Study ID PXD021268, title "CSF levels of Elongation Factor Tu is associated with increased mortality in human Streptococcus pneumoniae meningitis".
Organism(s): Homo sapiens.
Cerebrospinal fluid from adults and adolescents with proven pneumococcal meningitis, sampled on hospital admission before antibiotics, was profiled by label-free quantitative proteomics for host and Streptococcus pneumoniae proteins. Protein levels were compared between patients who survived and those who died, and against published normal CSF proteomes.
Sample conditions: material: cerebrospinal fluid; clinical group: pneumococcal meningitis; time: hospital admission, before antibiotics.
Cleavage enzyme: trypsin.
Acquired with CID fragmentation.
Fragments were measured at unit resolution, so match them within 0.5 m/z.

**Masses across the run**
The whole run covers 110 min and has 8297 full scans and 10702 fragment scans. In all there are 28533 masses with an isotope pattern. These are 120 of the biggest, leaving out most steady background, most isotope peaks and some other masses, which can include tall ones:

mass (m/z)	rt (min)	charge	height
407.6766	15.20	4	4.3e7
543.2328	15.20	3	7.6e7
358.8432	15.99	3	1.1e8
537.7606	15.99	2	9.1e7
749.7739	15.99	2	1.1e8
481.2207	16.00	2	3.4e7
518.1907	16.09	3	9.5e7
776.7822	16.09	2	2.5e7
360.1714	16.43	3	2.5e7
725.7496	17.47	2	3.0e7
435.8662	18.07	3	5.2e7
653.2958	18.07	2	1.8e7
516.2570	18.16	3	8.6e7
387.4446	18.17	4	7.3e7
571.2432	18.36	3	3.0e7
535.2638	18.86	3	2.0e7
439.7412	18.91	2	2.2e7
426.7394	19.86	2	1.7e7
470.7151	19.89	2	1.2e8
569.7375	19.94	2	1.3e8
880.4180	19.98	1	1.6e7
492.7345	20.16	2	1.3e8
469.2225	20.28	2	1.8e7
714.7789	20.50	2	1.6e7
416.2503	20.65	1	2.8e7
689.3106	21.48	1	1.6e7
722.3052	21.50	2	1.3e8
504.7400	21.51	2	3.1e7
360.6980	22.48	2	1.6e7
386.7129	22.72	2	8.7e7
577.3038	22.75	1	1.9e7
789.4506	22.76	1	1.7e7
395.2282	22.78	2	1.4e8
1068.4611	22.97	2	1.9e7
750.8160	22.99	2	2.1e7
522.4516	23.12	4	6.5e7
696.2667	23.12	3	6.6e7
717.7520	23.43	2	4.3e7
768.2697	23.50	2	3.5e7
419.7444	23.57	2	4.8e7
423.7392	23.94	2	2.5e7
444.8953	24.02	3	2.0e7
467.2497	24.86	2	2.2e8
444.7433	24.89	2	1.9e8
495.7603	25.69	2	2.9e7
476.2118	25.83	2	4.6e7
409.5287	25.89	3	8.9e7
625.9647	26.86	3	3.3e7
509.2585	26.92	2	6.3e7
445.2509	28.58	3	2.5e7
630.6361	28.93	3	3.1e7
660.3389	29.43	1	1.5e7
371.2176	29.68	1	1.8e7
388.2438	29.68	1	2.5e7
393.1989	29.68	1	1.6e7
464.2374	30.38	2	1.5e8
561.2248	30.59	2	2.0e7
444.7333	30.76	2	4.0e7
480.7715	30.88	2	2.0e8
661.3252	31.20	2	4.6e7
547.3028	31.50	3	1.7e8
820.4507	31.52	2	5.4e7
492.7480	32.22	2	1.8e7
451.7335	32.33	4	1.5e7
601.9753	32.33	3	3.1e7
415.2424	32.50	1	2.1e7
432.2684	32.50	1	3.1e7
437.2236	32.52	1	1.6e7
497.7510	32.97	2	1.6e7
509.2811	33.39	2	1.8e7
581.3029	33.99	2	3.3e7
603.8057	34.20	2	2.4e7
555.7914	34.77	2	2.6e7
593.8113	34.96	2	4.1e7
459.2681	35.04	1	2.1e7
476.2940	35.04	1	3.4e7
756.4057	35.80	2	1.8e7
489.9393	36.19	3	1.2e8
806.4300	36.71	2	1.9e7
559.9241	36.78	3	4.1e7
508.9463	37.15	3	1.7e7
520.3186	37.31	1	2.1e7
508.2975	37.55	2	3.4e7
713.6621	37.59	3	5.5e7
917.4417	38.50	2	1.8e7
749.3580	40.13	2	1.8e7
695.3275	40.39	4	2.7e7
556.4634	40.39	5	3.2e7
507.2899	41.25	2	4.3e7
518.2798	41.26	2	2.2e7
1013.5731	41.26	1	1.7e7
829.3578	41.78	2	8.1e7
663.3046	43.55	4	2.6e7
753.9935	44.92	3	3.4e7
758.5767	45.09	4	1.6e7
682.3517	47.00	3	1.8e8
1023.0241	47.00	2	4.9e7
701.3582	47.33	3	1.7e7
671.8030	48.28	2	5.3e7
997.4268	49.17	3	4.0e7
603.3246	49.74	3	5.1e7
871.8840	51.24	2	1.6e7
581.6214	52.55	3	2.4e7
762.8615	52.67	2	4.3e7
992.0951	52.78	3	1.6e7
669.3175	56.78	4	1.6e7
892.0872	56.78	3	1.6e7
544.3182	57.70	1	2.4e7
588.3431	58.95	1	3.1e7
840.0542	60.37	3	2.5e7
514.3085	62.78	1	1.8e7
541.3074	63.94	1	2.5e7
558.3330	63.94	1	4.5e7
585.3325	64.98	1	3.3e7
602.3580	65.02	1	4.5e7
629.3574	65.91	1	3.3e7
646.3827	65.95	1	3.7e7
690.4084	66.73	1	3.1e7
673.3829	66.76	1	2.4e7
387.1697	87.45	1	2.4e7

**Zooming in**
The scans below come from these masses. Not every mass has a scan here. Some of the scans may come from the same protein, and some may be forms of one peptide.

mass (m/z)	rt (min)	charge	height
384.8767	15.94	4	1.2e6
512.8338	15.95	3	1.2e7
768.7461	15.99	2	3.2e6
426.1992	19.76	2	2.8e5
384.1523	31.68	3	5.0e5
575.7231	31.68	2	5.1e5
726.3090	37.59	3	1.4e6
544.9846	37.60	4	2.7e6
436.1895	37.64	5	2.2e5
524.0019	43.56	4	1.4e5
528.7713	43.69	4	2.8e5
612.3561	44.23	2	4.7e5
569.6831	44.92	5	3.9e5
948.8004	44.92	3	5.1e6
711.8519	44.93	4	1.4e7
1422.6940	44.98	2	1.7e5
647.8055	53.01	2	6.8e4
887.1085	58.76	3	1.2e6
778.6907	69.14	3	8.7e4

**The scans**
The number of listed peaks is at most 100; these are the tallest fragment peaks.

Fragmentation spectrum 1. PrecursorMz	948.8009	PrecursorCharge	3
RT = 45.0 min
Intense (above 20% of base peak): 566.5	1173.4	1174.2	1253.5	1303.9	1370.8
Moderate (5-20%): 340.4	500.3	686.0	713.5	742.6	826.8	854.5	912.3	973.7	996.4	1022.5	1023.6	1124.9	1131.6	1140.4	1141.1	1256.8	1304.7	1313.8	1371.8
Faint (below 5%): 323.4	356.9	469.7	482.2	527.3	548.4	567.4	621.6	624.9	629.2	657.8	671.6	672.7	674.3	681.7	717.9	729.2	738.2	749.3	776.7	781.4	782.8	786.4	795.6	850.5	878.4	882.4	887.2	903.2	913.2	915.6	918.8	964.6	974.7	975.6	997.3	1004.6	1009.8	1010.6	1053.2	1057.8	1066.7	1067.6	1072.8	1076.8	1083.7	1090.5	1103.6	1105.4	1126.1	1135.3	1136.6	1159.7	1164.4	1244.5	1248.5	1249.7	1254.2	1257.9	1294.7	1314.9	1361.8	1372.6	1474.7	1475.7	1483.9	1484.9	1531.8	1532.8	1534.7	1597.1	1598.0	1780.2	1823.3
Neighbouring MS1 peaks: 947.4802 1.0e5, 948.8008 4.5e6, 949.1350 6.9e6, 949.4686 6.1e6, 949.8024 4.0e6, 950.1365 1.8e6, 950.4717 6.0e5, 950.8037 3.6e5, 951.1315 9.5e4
Fragment annotation: {"566.5": "y5", "713.5": "y6 +F", "826.8": "y7 +L", "973.7": "y8 +F", "1072.8": "y9 +V", "1159.7": "y10 +S", "1256.8": "y11 +P", "1313.8": "y12 +G", "1370.8": "y13 +G", "686.0": "y13++", "1483.9": "y14 +L", "742.6": "y14++", "1597.1": "y15 +L", "1823.3": "y17 +PE", "912.3": "y17++", "996.4": "y19++ +PA", "1124.9": "y21++ +PC[+57.0215]", "1173.4": "y22++ +P", "1253.5": "y23++ +C[+57.0215]", "1303.9": "y24++ +T", "340.4": "b3 +THT", "500.3": "b4 +C[+57.0215]", "1022.5": "b9", "1361.8": "b12 +PEL", "1474.7": "b13 +L", "738.2": "b13++", "1531.8": "b14 +G", "1066.7": "b20++", "1140.4": "b21++ +F", "482.2": "b4-H2O", "1004.6": "b9-H2O", "567.4": "y5 M+1", "974.7": "y8 M+1", "1023.6": "b9 M+1", "1257.9": "y11 M+1", "1314.9": "y12 M+1", "1371.8": "y13 M+1", "1484.9": "y14 M+1", "1598.0": "y15 M+1"}
Peptide: THTC[+57.0215]PPC[+57.0215]PAPELLGGPSVFLFPPKPK, probability 0.99

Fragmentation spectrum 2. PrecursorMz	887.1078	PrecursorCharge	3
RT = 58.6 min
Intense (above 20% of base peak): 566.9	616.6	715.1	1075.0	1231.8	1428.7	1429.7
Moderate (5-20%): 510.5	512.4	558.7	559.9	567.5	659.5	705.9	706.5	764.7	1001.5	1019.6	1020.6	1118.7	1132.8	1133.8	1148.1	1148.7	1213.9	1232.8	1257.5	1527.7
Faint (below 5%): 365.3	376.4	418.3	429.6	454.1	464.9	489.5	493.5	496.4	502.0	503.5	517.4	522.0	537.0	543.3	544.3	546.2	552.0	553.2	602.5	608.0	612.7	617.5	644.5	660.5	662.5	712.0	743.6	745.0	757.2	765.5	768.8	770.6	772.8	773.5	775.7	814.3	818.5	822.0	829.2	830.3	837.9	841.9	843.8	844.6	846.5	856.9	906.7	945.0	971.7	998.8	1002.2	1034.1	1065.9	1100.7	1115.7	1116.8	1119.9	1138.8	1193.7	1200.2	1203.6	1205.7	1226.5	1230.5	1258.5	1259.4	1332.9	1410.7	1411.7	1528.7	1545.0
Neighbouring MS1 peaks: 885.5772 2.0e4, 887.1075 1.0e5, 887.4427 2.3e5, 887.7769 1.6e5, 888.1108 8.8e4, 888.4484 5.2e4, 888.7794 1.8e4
Fragment annotation: {"365.3": "y3 +MSK", "512.4": "y4 +F", "659.5": "y5 +F", "1230.5": "y10", "1428.7": "y12 +PT", "715.1": "y12++", "1527.7": "y13 +V", "418.3": "b3 +FNR", "662.5": "b5 +PF", "775.7": "b6 +L", "906.7": "b7 +M", "1019.6": "b8 +I", "510.5": "b8++", "1132.8": "b9 +I", "566.9": "b9++", "1231.8": "b10 +V", "616.6": "b10++", "1075.0": "b18++", "1213.9": "b20++ +FM", "764.7": "y13++ or b13-NH3++", "1001.5": "b8-H2O or b17++", "660.5": "y5 M+1", "1020.6": "b8 M+1", "1133.8": "b9 M+1", "1232.8": "b10 M+1", "1429.7": "y12 M+1", "1528.7": "y13 M+1"}
Peptide: FNRPFLMIIVPTDTQNIFFMSK, probability 0.99

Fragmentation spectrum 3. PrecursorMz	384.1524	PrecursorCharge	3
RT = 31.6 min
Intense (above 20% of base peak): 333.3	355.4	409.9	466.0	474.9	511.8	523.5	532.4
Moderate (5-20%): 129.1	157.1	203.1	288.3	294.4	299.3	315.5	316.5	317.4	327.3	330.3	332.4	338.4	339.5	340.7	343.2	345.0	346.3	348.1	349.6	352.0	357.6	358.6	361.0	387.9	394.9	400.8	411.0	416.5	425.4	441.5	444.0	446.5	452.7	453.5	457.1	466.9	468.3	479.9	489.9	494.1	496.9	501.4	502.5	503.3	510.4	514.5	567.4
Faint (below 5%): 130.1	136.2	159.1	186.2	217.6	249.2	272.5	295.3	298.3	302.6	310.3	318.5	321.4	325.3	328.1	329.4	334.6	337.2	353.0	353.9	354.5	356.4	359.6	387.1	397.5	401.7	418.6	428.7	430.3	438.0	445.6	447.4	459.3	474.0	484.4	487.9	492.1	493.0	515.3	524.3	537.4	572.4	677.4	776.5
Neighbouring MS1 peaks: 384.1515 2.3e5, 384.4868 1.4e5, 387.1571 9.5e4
Fragment annotation: {"425.4": "y6++", "474.9": "y7++ +V", "532.4": "y8++ +D", "203.1": "b2 +SD", "409.9": "b7++", "523.5": "y8-H2O++", "400.8": "b7-H2O++", "333.3": "y2 or b6++", "159.1": "imm W"}
Peptide: SDVVYTDWK with a calcium ion in place of two protons (+37.947 Da); the site is not settled, probability 0.90

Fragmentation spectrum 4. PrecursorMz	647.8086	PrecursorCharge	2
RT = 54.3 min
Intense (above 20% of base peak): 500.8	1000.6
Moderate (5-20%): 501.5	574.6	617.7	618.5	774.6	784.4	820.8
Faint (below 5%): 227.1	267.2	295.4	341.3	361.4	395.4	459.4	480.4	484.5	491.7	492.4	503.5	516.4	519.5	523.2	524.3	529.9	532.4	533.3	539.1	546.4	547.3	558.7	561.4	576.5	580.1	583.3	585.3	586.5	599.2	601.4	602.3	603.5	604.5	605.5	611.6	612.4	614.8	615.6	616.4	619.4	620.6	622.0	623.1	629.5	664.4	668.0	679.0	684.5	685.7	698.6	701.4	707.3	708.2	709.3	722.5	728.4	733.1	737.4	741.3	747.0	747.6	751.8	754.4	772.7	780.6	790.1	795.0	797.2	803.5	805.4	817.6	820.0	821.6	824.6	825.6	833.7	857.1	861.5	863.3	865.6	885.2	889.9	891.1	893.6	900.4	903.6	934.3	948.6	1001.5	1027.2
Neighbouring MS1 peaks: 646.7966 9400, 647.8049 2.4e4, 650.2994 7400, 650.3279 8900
Fragment annotation: {"774.6": "y5", "1000.6": "y7 +PE", "500.8": "y7++", "934.3": "b7", "267.2": "a2", "1001.5": "y7 M+1"}
Peptide: FFPENWLWR, probability 0.95

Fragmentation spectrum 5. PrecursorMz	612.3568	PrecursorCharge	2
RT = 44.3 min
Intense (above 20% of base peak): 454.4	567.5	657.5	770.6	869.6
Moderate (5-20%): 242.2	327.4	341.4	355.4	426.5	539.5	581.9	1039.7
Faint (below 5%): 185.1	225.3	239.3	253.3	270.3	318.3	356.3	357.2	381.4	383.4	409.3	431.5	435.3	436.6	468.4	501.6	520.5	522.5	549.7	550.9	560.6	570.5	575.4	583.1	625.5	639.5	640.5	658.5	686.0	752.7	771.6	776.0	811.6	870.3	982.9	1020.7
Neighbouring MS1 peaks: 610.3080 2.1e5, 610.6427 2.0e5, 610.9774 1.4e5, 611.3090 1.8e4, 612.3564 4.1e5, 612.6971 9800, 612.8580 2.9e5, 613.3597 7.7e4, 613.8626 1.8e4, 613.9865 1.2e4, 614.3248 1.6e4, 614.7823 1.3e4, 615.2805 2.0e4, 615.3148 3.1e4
Fragment annotation: {"409.3": "y3 +YVK", "657.5": "y5 +FT", "770.6": "y6 +L", "270.3": "b2 +[+57.0215]-VI", "383.4": "b3 +L", "454.4": "b4 +A", "567.5": "b5 +L", "242.2": "a2", "355.4": "a3", "426.5": "a4", "539.5": "a5", "658.5": "y5 M+1", "771.6": "y6 M+1"}
Peptide: [+57.0215]-VILALFTYVK, probability 0.65 or anything else, probability 0.35

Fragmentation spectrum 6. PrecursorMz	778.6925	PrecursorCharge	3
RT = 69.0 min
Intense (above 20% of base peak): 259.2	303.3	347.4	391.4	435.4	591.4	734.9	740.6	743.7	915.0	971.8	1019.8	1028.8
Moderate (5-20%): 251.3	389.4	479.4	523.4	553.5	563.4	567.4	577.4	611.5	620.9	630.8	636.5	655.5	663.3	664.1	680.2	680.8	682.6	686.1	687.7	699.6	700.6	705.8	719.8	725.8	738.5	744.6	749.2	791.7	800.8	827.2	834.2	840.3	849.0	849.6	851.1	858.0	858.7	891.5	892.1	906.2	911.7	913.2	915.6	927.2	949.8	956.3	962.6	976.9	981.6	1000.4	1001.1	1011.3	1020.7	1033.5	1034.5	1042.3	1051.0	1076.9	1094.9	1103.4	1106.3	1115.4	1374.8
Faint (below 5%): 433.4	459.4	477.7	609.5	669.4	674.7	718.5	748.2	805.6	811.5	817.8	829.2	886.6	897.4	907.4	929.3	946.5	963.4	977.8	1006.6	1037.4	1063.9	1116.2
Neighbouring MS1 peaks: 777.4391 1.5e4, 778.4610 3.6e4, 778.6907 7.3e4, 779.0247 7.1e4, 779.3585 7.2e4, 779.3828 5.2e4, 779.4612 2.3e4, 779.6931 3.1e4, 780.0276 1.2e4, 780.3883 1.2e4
Fragment annotation: no assignments
Peptide: unknown

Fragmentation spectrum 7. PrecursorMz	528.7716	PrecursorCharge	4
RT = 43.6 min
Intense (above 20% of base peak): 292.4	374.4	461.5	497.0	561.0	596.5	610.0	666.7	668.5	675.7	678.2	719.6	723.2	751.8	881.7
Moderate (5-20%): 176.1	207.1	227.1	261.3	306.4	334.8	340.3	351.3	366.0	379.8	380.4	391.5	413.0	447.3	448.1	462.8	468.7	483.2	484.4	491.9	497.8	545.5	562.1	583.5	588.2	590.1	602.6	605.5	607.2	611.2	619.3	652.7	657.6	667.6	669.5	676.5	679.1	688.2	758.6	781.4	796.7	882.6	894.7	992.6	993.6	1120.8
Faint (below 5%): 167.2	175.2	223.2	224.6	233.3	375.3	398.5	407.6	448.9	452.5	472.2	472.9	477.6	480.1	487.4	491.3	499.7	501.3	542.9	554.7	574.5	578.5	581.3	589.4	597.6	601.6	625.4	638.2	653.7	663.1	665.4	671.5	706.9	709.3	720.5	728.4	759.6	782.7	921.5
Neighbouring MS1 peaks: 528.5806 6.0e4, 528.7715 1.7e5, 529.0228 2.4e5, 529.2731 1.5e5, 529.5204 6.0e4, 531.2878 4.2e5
Fragment annotation: {"175.2": "y1 +R", "668.5": "y5", "334.8": "y5++", "781.4": "y6 +L", "391.5": "y6++", "1120.8": "y9 +PEL", "561.0": "y9++", "596.5": "y10++ +A", "678.2": "y11++ +Y", "751.8": "y12++ +F", "881.7": "y14++ +PY", "652.7": "y15+++ +H[+57.0215]", "351.3": "b2 +RH[+57.0215]", "176.1": "b2++", "306.4": "b4++ +PY", "758.6": "b5 +F", "379.8": "b5++", "921.5": "b6 +Y", "461.5": "b6++", "992.6": "b7 +A", "497.0": "b7++", "610.0": "b9++ +PE", "666.7": "b10++ +L", "723.2": "b11++ +L", "374.4": "y3 or y9+++", "448.1": "b3 or y7++", "669.5": "y5 M+1", "759.6": "b5 M+1", "993.6": "b7 M+1"}
Peptide: RH[+57.0215]PYFYAPELLFFAKR, probability 0.65 or [+57.0215]-RHPYFYAPELLFFAKR, probability 0.20
Too few site-determining ions to place the modification firmly.

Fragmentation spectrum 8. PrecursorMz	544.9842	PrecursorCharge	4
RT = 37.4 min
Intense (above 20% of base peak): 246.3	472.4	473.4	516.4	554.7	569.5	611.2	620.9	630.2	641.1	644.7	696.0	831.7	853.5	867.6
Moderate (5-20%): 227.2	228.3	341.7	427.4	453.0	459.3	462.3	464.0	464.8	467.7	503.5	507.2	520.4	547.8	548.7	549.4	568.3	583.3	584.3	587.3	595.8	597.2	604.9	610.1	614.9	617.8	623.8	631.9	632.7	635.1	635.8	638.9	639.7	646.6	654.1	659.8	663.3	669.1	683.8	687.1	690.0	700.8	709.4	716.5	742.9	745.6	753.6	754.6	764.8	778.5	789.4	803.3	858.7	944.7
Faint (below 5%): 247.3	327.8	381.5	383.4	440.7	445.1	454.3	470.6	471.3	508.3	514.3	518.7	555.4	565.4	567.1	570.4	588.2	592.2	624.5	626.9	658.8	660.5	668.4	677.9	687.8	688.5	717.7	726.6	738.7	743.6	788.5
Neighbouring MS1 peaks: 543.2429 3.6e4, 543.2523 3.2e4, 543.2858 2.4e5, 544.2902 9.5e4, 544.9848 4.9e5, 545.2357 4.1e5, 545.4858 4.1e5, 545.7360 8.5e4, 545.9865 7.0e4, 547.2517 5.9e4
Fragment annotation: {"246.3": "y2 +VK", "472.4": "y4 +PE", "587.3": "y5 +D", "716.5": "y6 +E", "853.5": "y7 +H", "597.2": "y10++ +D[+37.9469]VS", "646.6": "y11++ +V", "696.0": "y12++ +V", "745.6": "y13++ +V", "427.4": "b4", "654.1": "b12-H2O++", "473.4": "y4 M+1", "588.2": "y5 M+1", "717.7": "y6 M+1"}
Peptide: TPEVTC[+57.0215]VVVDVSHEDPEVK + a calcium ion in place of two protons (+37.947 Da) (site open), probability 0.90

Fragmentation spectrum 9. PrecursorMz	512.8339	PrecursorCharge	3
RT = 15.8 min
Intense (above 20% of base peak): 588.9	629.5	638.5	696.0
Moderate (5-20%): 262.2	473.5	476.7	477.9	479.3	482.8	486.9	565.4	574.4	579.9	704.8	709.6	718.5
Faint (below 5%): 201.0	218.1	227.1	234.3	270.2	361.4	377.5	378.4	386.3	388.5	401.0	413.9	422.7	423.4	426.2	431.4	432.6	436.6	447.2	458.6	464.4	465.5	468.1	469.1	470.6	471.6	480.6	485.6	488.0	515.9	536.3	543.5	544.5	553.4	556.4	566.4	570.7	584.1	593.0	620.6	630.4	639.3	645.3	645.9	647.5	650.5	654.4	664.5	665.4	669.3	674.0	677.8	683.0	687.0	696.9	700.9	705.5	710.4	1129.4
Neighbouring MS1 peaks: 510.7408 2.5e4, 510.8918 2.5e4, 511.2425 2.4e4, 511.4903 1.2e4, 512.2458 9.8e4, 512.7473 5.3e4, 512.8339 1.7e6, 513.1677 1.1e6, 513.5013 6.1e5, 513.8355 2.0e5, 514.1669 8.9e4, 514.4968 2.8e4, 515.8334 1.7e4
Fragment annotation: {"536.3": "y4", "431.4": "y7++ +SAE[+37.9469]", "553.4": "y9++ +DE", "588.9": "y10++ +A", "718.5": "y12++ +C[+57.0215]V", "696.0": "b12++", "486.9": "y8-H2O++", "579.9": "y10-H2O++", "629.5": "b11-H2O++ or y11-H2O++", "638.5": "y11++ or b11++"}
Peptide: TC[+57.0215]VADESAENC[+57.0215]DK and a calcium ion in place of two protons (+37.947 Da), position not fixed by the fragments, probability 0.85 or anything else, probability 0.15

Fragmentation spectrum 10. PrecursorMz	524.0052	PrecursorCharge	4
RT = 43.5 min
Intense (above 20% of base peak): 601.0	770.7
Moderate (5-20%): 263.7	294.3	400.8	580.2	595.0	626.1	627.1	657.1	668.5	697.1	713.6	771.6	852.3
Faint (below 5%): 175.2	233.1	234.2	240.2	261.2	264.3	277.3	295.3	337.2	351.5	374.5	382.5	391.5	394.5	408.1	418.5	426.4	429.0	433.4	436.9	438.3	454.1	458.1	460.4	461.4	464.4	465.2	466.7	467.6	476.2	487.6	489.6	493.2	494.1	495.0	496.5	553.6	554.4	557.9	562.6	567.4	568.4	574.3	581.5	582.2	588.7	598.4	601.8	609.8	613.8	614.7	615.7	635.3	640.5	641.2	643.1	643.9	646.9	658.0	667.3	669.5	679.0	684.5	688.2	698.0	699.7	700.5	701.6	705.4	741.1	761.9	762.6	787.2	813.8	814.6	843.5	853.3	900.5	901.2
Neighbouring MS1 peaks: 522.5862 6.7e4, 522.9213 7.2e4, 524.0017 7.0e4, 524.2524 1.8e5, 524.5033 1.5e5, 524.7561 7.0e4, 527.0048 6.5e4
Fragment annotation: {"668.5": "y5", "580.2": "y9++", "615.7": "y10++ +A", "697.1": "y11++ +Y", "770.7": "y12++ +F", "294.3": "b2 +RH", "657.1": "b10++", "713.6": "b11++ +L", "787.2": "b12++ +F", "595.0": "y14-H2O+++", "277.3": "b2-NH3", "669.5": "y5 M+1"}
Peptide: RHPYFYAPELLFFAKR, carrying a potassium ion in place of a proton (+37.956 Da) at an undetermined site, probability 0.90

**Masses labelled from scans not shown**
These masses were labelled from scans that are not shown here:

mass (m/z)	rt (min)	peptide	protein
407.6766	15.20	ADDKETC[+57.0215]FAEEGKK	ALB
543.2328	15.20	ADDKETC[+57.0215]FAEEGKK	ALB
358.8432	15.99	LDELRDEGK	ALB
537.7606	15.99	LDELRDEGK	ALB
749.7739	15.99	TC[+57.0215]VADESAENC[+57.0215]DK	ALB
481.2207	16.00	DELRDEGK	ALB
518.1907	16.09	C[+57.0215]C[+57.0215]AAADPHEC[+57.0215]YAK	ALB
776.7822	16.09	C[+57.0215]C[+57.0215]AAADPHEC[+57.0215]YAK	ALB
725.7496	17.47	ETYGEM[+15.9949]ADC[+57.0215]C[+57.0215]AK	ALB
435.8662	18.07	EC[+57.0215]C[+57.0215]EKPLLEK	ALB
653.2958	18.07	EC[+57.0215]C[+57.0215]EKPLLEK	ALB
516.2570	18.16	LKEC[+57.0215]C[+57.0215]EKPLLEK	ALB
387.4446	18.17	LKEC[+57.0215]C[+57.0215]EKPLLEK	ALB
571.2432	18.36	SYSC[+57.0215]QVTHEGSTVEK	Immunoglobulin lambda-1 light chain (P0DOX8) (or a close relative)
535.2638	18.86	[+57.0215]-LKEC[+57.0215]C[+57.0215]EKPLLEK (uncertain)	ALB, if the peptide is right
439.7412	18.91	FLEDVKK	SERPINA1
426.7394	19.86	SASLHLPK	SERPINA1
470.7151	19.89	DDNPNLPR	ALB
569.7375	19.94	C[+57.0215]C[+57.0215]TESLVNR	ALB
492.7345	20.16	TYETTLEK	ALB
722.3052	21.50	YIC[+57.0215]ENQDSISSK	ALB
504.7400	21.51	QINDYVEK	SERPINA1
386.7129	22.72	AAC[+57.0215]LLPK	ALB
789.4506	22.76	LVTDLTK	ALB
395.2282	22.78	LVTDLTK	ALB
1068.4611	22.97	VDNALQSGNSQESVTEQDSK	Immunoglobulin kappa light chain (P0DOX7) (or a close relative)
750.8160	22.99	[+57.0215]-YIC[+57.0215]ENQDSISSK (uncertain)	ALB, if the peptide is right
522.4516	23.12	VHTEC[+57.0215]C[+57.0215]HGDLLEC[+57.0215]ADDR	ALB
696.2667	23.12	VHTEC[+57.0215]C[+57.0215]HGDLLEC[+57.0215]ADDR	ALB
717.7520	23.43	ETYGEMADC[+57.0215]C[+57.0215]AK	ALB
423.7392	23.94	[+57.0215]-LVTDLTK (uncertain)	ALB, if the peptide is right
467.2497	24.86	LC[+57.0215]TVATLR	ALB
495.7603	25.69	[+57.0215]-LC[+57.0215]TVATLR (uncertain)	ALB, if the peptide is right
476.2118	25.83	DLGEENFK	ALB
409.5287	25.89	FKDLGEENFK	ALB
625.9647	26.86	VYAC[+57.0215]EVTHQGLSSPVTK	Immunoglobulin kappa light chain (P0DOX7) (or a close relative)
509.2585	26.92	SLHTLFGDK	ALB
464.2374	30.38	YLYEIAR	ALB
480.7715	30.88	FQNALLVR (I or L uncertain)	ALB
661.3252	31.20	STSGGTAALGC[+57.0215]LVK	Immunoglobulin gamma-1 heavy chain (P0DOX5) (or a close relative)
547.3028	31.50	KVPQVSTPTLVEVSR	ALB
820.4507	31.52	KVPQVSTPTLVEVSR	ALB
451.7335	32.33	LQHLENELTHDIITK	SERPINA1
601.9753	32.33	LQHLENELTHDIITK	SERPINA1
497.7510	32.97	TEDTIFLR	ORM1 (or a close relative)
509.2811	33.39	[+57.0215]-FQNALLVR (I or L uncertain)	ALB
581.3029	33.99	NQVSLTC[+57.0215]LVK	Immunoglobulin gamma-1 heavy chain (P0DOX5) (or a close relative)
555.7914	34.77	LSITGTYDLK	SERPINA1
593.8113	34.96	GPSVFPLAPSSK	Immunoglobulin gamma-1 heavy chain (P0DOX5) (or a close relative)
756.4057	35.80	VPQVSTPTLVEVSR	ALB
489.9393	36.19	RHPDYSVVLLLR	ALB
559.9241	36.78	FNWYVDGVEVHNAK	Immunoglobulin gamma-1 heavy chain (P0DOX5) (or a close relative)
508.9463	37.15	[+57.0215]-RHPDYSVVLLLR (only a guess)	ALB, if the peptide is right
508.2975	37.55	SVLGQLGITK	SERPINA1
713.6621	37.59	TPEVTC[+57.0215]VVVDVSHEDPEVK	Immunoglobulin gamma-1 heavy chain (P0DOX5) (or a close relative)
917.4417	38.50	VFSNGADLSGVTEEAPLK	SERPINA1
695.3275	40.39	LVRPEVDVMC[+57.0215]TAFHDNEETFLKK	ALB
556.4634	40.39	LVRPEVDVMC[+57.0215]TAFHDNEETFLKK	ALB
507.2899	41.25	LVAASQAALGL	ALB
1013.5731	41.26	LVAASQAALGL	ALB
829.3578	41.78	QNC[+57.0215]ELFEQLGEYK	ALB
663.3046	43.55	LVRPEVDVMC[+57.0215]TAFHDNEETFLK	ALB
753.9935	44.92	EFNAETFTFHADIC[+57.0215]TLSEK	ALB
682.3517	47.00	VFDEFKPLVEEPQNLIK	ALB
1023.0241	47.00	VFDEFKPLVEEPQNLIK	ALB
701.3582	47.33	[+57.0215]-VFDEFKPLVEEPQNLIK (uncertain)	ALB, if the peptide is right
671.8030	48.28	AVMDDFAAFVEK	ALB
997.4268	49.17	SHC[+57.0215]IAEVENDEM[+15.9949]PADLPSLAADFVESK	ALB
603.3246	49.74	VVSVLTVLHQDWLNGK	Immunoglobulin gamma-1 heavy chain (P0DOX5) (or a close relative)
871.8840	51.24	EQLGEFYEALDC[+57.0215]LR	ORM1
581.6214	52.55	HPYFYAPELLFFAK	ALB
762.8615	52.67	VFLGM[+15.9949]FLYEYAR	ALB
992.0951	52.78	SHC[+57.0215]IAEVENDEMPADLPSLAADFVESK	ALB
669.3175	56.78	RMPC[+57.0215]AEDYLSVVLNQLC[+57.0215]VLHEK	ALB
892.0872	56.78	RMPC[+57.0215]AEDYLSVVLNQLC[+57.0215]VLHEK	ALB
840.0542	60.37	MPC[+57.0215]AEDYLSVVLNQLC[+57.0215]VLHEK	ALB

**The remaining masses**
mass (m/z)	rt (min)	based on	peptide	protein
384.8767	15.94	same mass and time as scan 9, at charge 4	TC[+57.0215]VADESAENC[+57.0215]DK plus a calcium ion in place of two protons (+37.947 Da), site not determined	ALB
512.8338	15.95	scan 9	TC[+57.0215]VADESAENC[+57.0215]DK with a calcium ion in place of two protons (+37.947 Da); the site is not settled	ALB
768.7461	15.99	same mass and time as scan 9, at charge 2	TC[+57.0215]VADESAENC[+57.0215]DK with a calcium ion in place of two protons (+37.947 Da); the site is not settled	ALB
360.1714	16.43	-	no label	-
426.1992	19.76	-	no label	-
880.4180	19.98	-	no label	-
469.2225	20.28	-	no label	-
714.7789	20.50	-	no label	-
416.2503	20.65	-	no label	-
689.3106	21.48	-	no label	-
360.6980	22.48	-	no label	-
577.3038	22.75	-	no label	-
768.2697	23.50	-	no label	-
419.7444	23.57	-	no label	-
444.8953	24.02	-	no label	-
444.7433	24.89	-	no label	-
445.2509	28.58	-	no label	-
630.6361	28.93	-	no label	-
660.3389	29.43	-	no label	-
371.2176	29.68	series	likely an ethoxylated polymer, one of a series 44.026 Da apart in neutral mass	-
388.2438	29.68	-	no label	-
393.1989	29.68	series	likely an ethoxylated polymer, one of a series 44.026 Da apart in neutral mass	-
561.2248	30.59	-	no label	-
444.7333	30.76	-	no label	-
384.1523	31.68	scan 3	SDVVYTDWK and a calcium ion in place of two protons (+37.947 Da), position not fixed by the fragments	ORM1
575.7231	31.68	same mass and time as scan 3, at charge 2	SDVVYTDWK with a calcium ion in place of two protons (+37.947 Da) (unlocalised)	ORM1
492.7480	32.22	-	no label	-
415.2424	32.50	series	likely an ethoxylated polymer, one of a series 44.026 Da apart in neutral mass	-
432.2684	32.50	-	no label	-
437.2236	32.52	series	likely an ethoxylated polymer, one of a series 44.026 Da apart in neutral mass	-
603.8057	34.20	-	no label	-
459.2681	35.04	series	likely an ethoxylated polymer, one of a series 44.026 Da apart in neutral mass	-
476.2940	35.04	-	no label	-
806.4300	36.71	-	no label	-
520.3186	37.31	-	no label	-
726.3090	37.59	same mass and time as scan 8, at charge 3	TPEVTC[+57.0215]VVVDVSHEDPEVK with a calcium ion in place of two protons (+37.947 Da) (unlocalised)	Immunoglobulin gamma-1 heavy chain (P0DOX5) (or a close relative)
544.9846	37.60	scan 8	TPEVTC[+57.0215]VVVDVSHEDPEVK with a calcium ion in place of two protons (+37.947 Da); the site is not settled	Immunoglobulin gamma-1 heavy chain (P0DOX5) (or a close relative)
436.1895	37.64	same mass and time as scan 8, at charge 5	TPEVTC[+57.0215]VVVDVSHEDPEVK with a calcium ion in place of two protons (+37.947 Da) (unlocalised)	Immunoglobulin gamma-1 heavy chain (P0DOX5) (or a close relative)
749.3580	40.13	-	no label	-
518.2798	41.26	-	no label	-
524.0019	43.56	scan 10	RHPYFYAPELLFFAKR with a potassium ion in place of a proton (+37.956 Da); the site is not settled	ALB
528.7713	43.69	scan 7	RH[+57.0215]PYFYAPELLFFAKR (site uncertain)	ALB
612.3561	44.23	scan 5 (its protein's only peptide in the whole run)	[+57.0215]-VILALFTYVK (uncertain)	CFAP69, if the peptide is right (rests on one peptide)
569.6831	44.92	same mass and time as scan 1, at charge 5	THTC[+57.0215]PPC[+57.0215]PAPELLGGPSVFLFPPKPK	Immunoglobulin gamma-1 heavy chain (P0DOX5) (or a close relative)
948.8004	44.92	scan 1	THTC[+57.0215]PPC[+57.0215]PAPELLGGPSVFLFPPKPK	Immunoglobulin gamma-1 heavy chain (P0DOX5) (or a close relative)
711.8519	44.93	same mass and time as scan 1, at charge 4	THTC[+57.0215]PPC[+57.0215]PAPELLGGPSVFLFPPKPK	Immunoglobulin gamma-1 heavy chain (P0DOX5) (or a close relative)
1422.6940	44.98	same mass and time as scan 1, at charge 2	THTC[+57.0215]PPC[+57.0215]PAPELLGGPSVFLFPPKPK	Immunoglobulin gamma-1 heavy chain (P0DOX5) (or a close relative)
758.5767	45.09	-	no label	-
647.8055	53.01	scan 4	FFPENWLWR	C4B (or a close relative)
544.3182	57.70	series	likely an ethoxylated polymer, one of a series 44.026 Da apart in neutral mass	-
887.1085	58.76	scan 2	FNRPFLMIIVPTDTQNIFFMSK	SERPINA3
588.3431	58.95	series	likely an ethoxylated polymer, one of a series 44.026 Da apart in neutral mass	-
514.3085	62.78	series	likely an ethoxylated polymer, one of a series 44.026 Da apart in neutral mass	-
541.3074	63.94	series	likely an ethoxylated polymer, one of a series 44.026 Da apart in neutral mass	-
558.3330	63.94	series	likely an ethoxylated polymer, one of a series 44.026 Da apart in neutral mass	-
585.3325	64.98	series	likely an ethoxylated polymer, one of a series 44.026 Da apart in neutral mass	-
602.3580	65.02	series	likely an ethoxylated polymer, one of a series 44.026 Da apart in neutral mass	-
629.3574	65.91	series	likely an ethoxylated polymer, one of a series 44.026 Da apart in neutral mass	-
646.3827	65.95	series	likely an ethoxylated polymer, one of a series 44.026 Da apart in neutral mass	-
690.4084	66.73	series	likely an ethoxylated polymer, one of a series 44.026 Da apart in neutral mass	-
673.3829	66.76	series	likely an ethoxylated polymer, one of a series 44.026 Da apart in neutral mass	-
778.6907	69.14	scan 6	no label	-
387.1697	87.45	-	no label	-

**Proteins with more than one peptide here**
- Scans 1 and 8: 2 peptides of Immunoglobulin gamma-1 heavy chain (P0DOX5). These scans cover residues 225-250 and 258-276 of its 449 residues. Each could also come from a close relative.
- Scans 7, 9 and 10: 2 peptides of Albumin (ALB, P02768). These scans cover residues 76-88 and 169-184 of its 609 residues.